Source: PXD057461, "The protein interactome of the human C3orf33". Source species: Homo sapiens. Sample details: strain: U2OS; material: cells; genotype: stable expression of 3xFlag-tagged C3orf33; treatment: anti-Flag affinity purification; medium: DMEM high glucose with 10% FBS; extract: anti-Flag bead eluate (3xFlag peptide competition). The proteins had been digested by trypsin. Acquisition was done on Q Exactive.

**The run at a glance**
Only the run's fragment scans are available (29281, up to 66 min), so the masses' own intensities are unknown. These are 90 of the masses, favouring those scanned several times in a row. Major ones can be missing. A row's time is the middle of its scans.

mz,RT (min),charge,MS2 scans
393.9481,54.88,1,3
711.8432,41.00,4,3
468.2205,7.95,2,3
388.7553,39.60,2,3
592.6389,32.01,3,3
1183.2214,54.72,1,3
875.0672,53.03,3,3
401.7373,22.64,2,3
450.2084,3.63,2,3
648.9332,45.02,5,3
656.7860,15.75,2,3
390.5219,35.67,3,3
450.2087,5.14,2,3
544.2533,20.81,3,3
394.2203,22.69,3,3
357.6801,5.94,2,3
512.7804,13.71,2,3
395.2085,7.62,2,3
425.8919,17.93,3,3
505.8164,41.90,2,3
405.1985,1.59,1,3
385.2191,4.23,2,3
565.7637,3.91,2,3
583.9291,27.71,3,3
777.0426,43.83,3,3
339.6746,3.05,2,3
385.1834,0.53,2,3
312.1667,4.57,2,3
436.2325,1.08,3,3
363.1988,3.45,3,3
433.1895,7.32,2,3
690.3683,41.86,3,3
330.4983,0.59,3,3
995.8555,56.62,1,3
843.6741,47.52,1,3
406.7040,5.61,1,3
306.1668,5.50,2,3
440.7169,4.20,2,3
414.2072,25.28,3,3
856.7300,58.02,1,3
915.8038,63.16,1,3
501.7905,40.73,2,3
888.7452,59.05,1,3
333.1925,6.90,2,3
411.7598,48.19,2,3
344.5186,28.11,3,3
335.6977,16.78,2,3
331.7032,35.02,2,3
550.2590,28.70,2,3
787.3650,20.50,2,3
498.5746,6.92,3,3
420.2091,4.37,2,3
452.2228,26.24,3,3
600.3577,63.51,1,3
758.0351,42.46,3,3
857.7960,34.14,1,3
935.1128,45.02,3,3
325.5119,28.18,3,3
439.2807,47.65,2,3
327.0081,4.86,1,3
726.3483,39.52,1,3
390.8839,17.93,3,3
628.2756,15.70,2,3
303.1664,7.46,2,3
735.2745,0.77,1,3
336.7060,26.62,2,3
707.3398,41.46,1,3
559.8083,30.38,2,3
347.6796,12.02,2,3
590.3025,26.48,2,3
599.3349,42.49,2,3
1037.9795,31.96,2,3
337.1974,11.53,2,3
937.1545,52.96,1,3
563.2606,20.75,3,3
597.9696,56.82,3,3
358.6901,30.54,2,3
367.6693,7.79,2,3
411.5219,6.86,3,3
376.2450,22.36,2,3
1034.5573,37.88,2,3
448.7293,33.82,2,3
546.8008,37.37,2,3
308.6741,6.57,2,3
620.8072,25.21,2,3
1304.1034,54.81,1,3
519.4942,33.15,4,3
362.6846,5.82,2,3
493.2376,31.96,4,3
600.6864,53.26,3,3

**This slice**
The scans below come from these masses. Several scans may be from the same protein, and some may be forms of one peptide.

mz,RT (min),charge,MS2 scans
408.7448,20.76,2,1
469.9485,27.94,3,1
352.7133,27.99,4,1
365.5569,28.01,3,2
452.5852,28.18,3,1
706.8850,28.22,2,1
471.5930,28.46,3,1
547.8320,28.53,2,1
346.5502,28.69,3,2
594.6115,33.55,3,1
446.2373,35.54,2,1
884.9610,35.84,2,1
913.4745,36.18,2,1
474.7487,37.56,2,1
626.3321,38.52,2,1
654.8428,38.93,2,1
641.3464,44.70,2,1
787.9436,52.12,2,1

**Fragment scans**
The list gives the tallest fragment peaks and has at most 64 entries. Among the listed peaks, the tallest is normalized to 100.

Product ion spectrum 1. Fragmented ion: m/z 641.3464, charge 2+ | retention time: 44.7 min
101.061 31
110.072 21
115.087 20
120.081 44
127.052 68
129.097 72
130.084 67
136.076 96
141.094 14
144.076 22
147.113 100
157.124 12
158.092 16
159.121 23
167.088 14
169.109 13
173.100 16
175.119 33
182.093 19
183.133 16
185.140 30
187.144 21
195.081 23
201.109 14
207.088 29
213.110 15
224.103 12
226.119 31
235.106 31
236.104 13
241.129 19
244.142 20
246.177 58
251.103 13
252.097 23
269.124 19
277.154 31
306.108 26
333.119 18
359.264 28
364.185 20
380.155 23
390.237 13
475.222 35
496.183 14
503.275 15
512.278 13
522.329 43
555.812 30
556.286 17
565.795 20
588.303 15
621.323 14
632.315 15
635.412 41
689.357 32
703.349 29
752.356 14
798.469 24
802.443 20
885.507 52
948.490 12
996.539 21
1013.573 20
Fragment assignments:
ion	m/z
y1	147.113
y3	359.264
y4	522.329
y5	635.412
y6	798.469
y7	885.507
y8	1013.573
y9^2	555.812
b2	269.124
y1-NH3	130.084
y8-NH3	996.539
b2-NH3	252.097
b3-NH3	380.155
a1	144.076
a2	241.129
int(SYL)	364.185
int(LYL)	390.237
int(PQSYLY)	752.356
imm. Y	136.076
Match: (cam)-NPQSYLYLVK (0.75)

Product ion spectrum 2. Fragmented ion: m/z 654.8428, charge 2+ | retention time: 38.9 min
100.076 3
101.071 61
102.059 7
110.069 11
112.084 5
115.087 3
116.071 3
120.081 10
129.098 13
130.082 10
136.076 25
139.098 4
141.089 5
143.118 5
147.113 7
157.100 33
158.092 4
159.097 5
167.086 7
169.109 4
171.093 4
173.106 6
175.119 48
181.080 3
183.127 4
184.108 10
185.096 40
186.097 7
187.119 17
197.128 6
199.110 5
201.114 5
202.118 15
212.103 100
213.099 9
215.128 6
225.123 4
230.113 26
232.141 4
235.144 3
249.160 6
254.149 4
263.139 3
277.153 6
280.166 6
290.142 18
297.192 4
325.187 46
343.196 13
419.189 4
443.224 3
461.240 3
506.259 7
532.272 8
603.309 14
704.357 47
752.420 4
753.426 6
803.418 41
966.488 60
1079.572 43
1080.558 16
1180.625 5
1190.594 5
Fragment assignments:
ion	m/z
y1	175.119
y2	290.142
y3	419.189
y4	532.272
y5	603.309
y6	704.357
y7	803.418
y8	966.488
y9	1079.572
y10	1180.625
b2	230.113
b3	343.196
b4	506.259
y1-NH3	158.092
b2-H2O	212.103
b3-H2O	325.187
a1	101.071
a2	202.118
int(YV-CO)	235.144
int(LY-CO)	249.160
int(YV)	263.139
int(LY)	277.153
imm. Y	136.076
Match: (cam)-ATLYVTAIEDR (0.85)

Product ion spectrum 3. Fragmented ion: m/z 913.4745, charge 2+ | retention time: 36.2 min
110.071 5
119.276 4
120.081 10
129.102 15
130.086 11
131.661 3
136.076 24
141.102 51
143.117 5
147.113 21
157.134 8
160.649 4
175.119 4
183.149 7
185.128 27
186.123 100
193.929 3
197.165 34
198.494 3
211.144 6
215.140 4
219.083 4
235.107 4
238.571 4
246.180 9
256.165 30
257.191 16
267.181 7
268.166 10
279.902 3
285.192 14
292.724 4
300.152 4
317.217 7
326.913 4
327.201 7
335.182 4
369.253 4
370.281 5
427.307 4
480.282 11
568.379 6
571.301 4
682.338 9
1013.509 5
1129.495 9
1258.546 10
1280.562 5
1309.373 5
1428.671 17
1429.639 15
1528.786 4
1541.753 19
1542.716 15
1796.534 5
Fragment assignments:
ion	m/z
y1	147.113
y2	246.180
y3	317.217
y4	480.282
y6	682.338
y11	1258.546
y13	1428.671
y14	1541.753
b1	186.123
b2	285.192
b5	568.379
y1-H2O	129.102
y1-NH3	130.086
b2-H2O	267.181
b2-NH3	268.166
b9-H2O	1013.509
a3	370.281
int(YA)	235.107
imm. Y	136.076
Match: (cam)-KVIGIEC(cam)SSISDYAVK (0.75) / K(cam)VIGIEC(cam)SSISDYAVK (0.10)
Positional isomers that this scan does not fully resolve.

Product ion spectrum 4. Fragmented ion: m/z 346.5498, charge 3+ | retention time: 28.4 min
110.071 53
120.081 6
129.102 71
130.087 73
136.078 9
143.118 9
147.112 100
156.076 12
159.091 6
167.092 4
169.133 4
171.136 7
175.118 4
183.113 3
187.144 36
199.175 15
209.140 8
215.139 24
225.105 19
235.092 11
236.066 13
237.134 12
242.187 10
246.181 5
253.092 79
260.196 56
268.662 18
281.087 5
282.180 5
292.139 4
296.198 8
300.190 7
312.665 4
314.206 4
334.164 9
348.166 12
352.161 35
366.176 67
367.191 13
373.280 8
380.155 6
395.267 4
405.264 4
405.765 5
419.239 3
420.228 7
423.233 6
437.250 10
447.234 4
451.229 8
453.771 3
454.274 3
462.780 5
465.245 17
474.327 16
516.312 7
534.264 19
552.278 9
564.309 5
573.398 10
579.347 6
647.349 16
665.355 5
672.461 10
Fragment assignments:
ion	m/z
y1	147.112
y2	260.196
y3	373.280
y3^2	187.144
y4	474.327
y5	573.398
y6	672.461
y7^2	405.264
y8^2	462.780
b3	366.176
b4	465.245
b5	564.309
b6	665.355
y1-H2O	129.102
y1-NH3	130.087
y2-H2O	242.187
y8-H2O^2	453.771
b3-H2O	348.166
b4-H2O	447.234
b6-H2O	647.349
a4	437.250
int(HV-CO)	209.140
int(TI)	215.139
int(HV)	237.134
int(DH)	253.092
int(VVT-H2O)	282.180
int(VTI-H2O)	296.198
int(VVT)	300.190
int(VTI)	314.206
int(DHV)	352.161
int(DHVV)	451.229
imm. H	110.071
y8-H2O^2 M+1	454.274
Match: LDHVVTIIK (0.99)

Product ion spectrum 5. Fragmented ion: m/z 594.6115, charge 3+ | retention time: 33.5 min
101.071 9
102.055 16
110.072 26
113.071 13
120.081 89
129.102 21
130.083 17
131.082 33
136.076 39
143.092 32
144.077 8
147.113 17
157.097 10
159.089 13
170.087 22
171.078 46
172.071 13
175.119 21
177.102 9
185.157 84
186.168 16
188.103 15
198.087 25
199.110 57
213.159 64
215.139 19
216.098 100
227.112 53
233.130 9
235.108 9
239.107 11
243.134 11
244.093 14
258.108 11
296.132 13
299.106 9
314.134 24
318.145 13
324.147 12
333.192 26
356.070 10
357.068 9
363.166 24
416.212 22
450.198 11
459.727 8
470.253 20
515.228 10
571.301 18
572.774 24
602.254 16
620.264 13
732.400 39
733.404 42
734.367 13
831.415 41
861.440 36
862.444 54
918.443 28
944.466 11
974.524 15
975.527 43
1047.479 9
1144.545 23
Fragment assignments:
ion	m/z
y1	147.113
y2	333.192
y3	470.253
y4	571.301
y5	734.367
y6	831.415
y6^2	416.212
y7	918.443
y7^2	459.727
y8	1047.479
y9	1144.545
y9^2	572.774
b2	216.098
b3	363.166
b4	450.198
y1-H2O	129.102
y3-NH3^2	227.112
b2-H2O	198.087
b6-H2O	620.264
a1	131.082
a2	188.103
int(FS)	235.108
int(SPE)	314.134
int(HW)	324.147
imm. E	102.055
imm. H	110.072
imm. F	120.081
imm. Y	136.076
Match: (cam)-TGFSTSPESPYTHWK (0.70)

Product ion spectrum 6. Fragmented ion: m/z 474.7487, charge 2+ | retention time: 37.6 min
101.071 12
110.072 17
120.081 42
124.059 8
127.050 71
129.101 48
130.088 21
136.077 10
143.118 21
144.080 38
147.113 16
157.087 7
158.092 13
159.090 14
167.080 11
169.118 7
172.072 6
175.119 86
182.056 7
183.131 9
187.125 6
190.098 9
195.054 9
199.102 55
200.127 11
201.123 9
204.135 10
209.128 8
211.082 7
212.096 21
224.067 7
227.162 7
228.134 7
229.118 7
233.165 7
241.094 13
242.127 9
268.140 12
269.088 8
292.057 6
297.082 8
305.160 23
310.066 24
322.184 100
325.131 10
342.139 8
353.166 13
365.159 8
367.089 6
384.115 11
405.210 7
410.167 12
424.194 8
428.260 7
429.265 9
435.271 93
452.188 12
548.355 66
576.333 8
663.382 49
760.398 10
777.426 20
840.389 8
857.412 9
Fragment assignments:
ion	m/z
y1	175.119
y2	322.184
y3	435.271
y4	548.355
y5	663.382
y6	777.426
b1	172.072
y1-NH3	158.092
y2-NH3	305.160
y6-NH3	760.398
b2-NH3	269.088
b3-NH3	384.115
int(DL-CO)	201.123
int(DL)	229.118
imm. F	120.081
Match: (cam)-NNDLLFR (0.90)

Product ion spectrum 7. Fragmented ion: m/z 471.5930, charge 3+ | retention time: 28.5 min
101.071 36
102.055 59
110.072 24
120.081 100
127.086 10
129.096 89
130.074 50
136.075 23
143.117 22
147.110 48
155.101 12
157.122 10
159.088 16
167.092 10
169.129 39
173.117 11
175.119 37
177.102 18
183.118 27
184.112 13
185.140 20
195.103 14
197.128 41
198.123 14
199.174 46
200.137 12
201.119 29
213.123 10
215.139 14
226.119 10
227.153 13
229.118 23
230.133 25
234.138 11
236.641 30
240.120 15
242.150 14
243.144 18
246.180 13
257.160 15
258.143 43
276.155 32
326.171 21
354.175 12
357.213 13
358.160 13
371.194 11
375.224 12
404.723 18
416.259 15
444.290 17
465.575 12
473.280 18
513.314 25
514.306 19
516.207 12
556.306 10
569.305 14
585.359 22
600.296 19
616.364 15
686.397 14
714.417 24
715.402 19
Fragment assignments:
ion	m/z
y1	147.110
y2	276.155
y3	375.224
y4^2	236.641
y5	585.359
b2	243.144
b5	600.296
b10^2	569.305
y2-H2O	258.143
y3-H2O	357.213
b2-NH3	226.119
imm. E	102.055
Match: (cam)-GKVEEVELPVEK (0.65) / GK(cam)VEEVELPVEK (0.05)
Positional isomers that this scan does not fully resolve.

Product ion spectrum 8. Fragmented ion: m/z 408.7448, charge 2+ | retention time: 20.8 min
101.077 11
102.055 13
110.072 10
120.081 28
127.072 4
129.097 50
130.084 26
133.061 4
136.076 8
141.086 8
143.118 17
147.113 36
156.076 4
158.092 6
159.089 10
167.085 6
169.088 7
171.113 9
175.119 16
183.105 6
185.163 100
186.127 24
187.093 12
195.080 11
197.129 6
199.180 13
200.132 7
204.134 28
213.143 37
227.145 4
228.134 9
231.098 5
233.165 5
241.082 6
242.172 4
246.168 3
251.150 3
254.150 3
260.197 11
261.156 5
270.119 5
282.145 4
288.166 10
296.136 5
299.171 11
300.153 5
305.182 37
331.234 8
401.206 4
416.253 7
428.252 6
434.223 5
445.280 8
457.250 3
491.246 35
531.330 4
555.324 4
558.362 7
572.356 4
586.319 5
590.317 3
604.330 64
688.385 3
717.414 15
Fragment assignments:
ion	m/z
y1	147.113
y2	204.134
y3	305.182
y4	434.223
y5	491.246
y6	604.330
y7	717.414
y1-NH3	130.084
y6-H2O	586.319
a2	185.163
int(LG-CO)	143.118
int(LG)	171.113
int(ET)	231.098
int(LGE-H2O)	282.145
int(LGE)	300.153
int(LGET)	401.206
imm. E	102.055
Match: VLLGETGK (0.98)

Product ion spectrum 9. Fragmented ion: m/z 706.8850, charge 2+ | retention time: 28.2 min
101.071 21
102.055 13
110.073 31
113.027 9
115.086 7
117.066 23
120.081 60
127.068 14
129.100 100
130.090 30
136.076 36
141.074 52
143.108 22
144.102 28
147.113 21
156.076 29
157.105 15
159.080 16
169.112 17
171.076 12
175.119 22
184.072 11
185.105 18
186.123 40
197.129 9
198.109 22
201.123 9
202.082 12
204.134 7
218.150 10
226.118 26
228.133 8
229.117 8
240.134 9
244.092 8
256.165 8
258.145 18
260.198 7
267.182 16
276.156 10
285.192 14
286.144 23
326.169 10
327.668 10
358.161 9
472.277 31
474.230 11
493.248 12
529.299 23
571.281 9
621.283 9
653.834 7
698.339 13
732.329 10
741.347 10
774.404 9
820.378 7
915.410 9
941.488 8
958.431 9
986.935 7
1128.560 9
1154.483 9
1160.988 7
Fragment assignments:
ion	m/z
y1	147.113
y2	276.156
y4	472.277
b2	186.123
b3	285.192
b8	941.488
y2-H2O	258.145
b3-H2O	267.182
imm. E	102.055
Match: GKVE(cam)EVELPVEK (0.15) / GKVEE(cam)VELPVEK (0.10) / GKVEEVE(cam)LPVEK (0.10)
Positional isomers that this scan does not fully resolve.

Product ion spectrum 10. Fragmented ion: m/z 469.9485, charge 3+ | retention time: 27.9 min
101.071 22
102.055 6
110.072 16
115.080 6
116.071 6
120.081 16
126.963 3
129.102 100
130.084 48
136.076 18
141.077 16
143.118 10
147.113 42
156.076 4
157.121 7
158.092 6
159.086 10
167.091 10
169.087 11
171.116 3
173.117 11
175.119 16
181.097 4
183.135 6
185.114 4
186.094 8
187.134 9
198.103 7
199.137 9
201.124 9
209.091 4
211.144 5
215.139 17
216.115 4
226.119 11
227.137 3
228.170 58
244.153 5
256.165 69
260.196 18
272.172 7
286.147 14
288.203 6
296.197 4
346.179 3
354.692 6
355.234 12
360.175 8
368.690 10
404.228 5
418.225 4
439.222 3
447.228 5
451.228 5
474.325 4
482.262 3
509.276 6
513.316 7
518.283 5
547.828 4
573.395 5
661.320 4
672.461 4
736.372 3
Compared with scan 4, this peptide measures about 370.20 Da heavier. Shared peaks include scan 4's y1, y2, y4, y5 and y6. Shifted by that mass: scan 4's b3 to 736.372 (b6 here).
Fragment assignments:
ion	m/z
y1	147.113
y2	260.196
y4	474.325
y5	573.395
y6	672.461
y9^2	547.828
b6	736.372
b6^2	368.690
b7^2	418.225
b9^2	518.283
y1-H2O	129.102
y1-NH3	130.084
b6-NH3^2	360.175
b9-H2O^2	509.276
a2	158.092
imm. H	110.072
Match: ANKLDH(cam)VVTIIK (0.60) / (cam)-ANKLDHVVTIIK (0.05) / ANKLD(cam)HVVTIIK (0.05)
Positional isomers that this scan does not fully resolve.

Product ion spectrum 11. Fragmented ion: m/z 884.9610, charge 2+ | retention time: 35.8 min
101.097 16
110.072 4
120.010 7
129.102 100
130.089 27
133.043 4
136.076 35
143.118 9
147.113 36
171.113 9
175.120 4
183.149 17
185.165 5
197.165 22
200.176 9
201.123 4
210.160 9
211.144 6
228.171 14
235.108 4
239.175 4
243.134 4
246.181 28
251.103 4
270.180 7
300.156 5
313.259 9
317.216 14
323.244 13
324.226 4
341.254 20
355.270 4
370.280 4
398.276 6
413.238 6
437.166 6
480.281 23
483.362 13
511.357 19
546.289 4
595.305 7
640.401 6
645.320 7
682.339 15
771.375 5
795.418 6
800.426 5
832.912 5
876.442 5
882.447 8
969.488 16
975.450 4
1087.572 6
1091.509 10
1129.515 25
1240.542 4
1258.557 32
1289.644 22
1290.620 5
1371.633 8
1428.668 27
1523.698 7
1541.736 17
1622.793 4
Fragment assignments:
ion	m/z
y1	147.113
y2	246.181
y3	317.216
y4	480.281
y5	595.305
y6	682.339
y7	795.418
y8	882.447
y9	969.488
y10	1129.515
y11	1258.557
y12	1371.633
y13	1428.668
y14	1541.736
y14^2	771.375
b2	228.171
b3	341.254
b4	398.276
b5	511.357
b6	640.401
b7	800.426
b10	1087.572
b12	1289.644
b12^2	645.320
b15	1622.793
y1-H2O	129.102
y11-H2O	1240.542
b2-H2O	210.160
b2-NH3	211.144
b3-H2O	323.244
b3-NH3	324.226
a2	200.176
a3	313.259
a4	370.280
a5	483.362
prec-NH3^2	876.442
int(IG-CO)	143.118
int(IG)	171.113
int(SI)	201.123
int(YA)	235.108
int(IE)	243.134
int(VIG)	270.180
int(GIE)	300.156
int(IGIE)	413.238
int(SDYA)	437.166
imm. C(cam)	133.043
imm. Y	136.076
Match: KVIGIEC(cam)SSISDYAVK (0.99)

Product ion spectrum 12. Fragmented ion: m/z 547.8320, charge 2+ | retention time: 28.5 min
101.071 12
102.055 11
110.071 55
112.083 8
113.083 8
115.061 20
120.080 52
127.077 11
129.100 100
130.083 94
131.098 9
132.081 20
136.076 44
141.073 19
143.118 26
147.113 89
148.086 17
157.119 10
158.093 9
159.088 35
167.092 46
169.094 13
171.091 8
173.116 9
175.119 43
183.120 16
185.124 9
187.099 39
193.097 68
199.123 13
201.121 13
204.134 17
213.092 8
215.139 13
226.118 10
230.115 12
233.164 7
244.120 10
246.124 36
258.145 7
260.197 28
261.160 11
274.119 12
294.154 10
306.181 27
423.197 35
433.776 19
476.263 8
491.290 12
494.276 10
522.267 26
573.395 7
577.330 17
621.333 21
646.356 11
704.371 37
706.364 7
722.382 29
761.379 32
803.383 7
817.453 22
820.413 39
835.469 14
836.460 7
Fragment assignments: nothing assigned
Match: none found

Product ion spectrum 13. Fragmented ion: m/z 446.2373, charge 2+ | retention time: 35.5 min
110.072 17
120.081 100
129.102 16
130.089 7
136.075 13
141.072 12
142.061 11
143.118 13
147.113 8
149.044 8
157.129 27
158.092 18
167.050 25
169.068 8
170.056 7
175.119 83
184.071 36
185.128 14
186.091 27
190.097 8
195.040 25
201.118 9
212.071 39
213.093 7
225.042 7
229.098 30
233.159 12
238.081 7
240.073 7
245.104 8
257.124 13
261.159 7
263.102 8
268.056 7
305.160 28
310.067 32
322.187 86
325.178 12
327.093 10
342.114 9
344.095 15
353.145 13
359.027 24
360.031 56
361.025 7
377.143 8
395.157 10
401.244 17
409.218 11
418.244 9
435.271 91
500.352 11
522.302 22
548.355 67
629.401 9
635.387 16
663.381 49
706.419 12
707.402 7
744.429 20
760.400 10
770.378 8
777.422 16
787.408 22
Against scan 6, this peptide measures about 57.02 Da lighter. The peaks in common include that scan's y1, y2, y3, y4, y5 and y6.
Fragment assignments:
ion	m/z
y1	175.119
y2	322.187
y3	435.271
y4	548.355
y5	663.381
y6	777.422
y1-NH3	158.092
y2-NH3	305.160
y3-NH3	418.244
y6-NH3	760.400
b3-NH3	327.093
int(LF)	261.159
imm. F	120.081
Match: NNDLLFR (0.99)

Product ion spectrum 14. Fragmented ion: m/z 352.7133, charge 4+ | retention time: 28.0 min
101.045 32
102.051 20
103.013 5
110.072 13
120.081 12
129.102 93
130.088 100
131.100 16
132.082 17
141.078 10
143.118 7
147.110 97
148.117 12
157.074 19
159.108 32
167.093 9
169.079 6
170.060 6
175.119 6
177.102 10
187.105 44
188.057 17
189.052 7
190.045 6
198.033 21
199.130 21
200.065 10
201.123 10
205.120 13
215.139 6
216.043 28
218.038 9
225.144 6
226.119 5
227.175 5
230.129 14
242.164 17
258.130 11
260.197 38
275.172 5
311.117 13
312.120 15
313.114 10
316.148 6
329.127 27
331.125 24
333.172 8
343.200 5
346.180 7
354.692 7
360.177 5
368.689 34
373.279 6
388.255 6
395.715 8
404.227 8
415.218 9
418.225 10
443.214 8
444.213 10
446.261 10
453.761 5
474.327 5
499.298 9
Compared with scan 4, this peptide measures about 370.20 Da heavier. The peaks in common include that scan's y1, y2, y3 and y4.
Fragment assignments:
ion	m/z
y1	147.110
y2	260.197
y3	373.279
y4	474.327
b6^2	368.689
b7^2	418.225
y1-H2O	129.102
y1-NH3	130.088
b3-H2O^2	177.102
b6-NH3^2	360.177
imm. H	110.072
Match: (cam)-ANKLDHVVTIIK (0.50) / ANKLDH(cam)VVTIIK (0.20)
Positional isomers that this scan does not fully resolve.

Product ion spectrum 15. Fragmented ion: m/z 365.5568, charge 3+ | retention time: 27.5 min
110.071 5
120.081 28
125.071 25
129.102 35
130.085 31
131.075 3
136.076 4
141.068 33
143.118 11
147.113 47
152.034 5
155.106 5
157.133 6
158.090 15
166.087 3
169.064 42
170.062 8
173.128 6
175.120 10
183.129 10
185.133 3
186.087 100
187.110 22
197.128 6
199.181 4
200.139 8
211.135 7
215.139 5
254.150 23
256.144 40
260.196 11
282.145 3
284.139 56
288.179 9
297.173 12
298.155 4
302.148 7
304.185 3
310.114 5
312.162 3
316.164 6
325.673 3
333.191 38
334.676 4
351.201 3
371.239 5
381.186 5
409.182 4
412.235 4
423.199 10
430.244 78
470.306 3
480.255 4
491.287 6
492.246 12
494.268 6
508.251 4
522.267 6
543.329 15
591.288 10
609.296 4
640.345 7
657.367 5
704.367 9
Fragment assignments:
ion	m/z
y1	147.113
y2	260.196
y8^2	491.287
b3	423.199
b4	522.267
y1-H2O	129.102
y1-NH3	130.085
b6-H2O	704.367
a4	494.268
imm. H	110.071
Match: LDH(cam)VVTIIK (0.30)

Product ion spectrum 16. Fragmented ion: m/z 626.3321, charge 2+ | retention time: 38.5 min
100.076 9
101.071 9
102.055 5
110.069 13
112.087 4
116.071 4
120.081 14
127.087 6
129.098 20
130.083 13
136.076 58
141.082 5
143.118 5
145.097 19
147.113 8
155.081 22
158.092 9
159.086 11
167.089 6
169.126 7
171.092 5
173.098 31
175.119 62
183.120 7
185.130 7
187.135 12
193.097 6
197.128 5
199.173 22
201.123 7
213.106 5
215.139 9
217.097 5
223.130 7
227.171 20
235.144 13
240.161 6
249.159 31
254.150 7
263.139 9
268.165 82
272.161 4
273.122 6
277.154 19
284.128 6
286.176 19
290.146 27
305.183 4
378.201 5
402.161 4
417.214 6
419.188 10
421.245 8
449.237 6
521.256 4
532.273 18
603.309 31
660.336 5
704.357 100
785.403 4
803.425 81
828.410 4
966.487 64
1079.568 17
Against scan 2, the neutral mass is about 57.02 Da lighter. Shared peaks include that scan's y2, y3, y4, y5, y6, y7, y8 and y9. Shifted by that mass: that scan's b3 to 286.176, b4 to 449.237.
Fragment assignments:
ion	m/z
y1	175.119
y2	290.146
y3	419.188
y4	532.273
y5	603.309
y6	704.357
y7	803.425
y8	966.487
y9	1079.568
b3	286.176
b4	449.237
y1-NH3	158.092
y2-NH3	273.122
y3-NH3	402.161
b2-H2O	155.081
b3-H2O	268.165
a2	145.097
a4	421.245
int(AI)	185.130
int(TL-H2O)	197.128
int(VT)	201.123
int(TL)	215.139
int(YV-CO)	235.144
int(LY-CO)	249.159
int(VTA-H2O)	254.150
int(YV)	263.139
int(VTA)	272.161
int(LY)	277.154
int(TLY)	378.201
imm. E	102.055
imm. R-NH3	112.087
imm. Y	136.076
Match: ATLYVTAIEDR (0.99)

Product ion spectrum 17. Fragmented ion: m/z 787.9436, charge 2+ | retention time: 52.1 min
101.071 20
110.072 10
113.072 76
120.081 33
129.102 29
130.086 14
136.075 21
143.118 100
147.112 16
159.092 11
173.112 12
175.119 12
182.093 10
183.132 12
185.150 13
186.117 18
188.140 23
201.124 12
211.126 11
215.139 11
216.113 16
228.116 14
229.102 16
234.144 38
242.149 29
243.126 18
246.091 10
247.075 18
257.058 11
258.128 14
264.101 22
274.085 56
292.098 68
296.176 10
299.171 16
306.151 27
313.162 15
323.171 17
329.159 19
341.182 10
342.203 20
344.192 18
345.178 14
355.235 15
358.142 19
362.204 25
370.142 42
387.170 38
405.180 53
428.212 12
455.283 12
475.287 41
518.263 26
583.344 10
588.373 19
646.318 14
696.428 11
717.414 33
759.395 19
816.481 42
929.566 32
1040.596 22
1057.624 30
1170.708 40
Fragment assignments:
ion	m/z
y1	147.112
y2	234.144
y3	362.204
y4	475.287
y5	588.373
y6	717.414
y7	816.481
y8	929.566
y9	1057.624
y10	1170.708
b2	292.098
b3	405.180
b4	518.263
b5	646.318
y1-H2O	129.102
y1-NH3	130.086
y3-H2O	344.192
y3-NH3	345.178
y9-NH3	1040.596
b2-H2O	274.085
b3-CH4SO	341.182
b3-H2O	387.170
a2	264.101
int(SL)	201.124
int(LQ)	242.149
int(LVE)	342.203
int(LLQ)	355.235
int(LVEI)	455.283
imm. Q	101.071
Match: (cam)-M(ox)SLLQLVEILQSK (0.70)

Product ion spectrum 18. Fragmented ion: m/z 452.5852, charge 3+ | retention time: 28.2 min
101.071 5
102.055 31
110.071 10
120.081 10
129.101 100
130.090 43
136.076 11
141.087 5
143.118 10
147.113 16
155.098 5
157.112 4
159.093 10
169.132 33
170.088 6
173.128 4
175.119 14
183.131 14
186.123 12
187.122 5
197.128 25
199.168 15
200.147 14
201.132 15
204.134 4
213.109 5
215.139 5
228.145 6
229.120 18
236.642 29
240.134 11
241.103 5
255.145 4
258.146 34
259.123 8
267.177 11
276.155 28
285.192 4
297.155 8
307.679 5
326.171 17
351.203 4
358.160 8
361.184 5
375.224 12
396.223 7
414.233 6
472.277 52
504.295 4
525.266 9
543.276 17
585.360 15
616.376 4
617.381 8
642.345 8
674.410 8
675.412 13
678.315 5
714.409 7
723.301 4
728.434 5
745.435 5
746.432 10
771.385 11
Fragment assignments:
ion	m/z
y1	147.113
y2	276.155
y3	375.224
y4	472.277
y4^2	236.642
y5	585.360
y6	714.409
b2	186.123
b3	285.192
b4	414.233
b5	543.276
b6	642.345
b7	771.385
y1-H2O	129.101
y2-H2O	258.146
b4-H2O	396.223
b5-H2O	525.266
int(PVE)	326.171
int(VEE)	358.160
imm. E	102.055
Match: GKVEEVELPVEK (0.99)

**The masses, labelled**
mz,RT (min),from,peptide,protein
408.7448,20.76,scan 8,VLLGETGK,RPS11
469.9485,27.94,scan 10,ANKLDH(cam)VVTIIK (uncertain),"PRMT1, if the peptide is right"
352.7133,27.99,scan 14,(cam)-ANKLDHVVTIIK (uncertain),"PRMT1, if the peptide is right"
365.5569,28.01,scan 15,LDH(cam)VVTIIK (only a guess),"PRMT1, if the peptide is right"
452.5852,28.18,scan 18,GKVEEVELPVEK,PRMT1 (or a close relative)
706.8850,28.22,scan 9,GKVE(cam)EVELPVEK (only a guess),"PRMT1 (or a close relative), if the peptide is right"
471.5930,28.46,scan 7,(cam)-GKVEEVELPVEK (uncertain),"PRMT1 (or a close relative), if the peptide is right"
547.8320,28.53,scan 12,unassigned,-
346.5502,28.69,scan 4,LDHVVTIIK,PRMT1
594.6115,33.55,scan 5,(cam)-TGFSTSPESPYTHWK (uncertain),"PRMT1, if the peptide is right"
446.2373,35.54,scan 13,NNDLLFR,MYO1C (or a close relative)
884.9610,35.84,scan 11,KVIGIEC(cam)SSISDYAVK,PRMT1
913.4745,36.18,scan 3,(cam)-KVIGIEC(cam)SSISDYAVK (site uncertain),PRMT1
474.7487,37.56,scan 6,(cam)-NNDLLFR,MYO1C (or a close relative)
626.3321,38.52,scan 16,ATLYVTAIEDR,PRMT1
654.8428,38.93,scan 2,(cam)-ATLYVTAIEDR,PRMT1
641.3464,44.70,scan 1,(cam)-NPQSYLYLVK (uncertain),"MYO1C, if the peptide is right"
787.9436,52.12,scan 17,(cam)-M(ox)SLLQLVEILQSK (uncertain),"MYO1C, if the peptide is right"

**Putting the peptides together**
- Scans 2, 3, 4, 11, 16 and 18: 4 peptides of Protein arginine N-methyltransferase 1 (PRMT1, Q99873). These scans cover residues 113-128, 135-155 and 196-206 of its 371 residues. 1 of the peptides could also come from a close relative. Scans 5, 7, 9, 10, 14 and 15 may belong here too.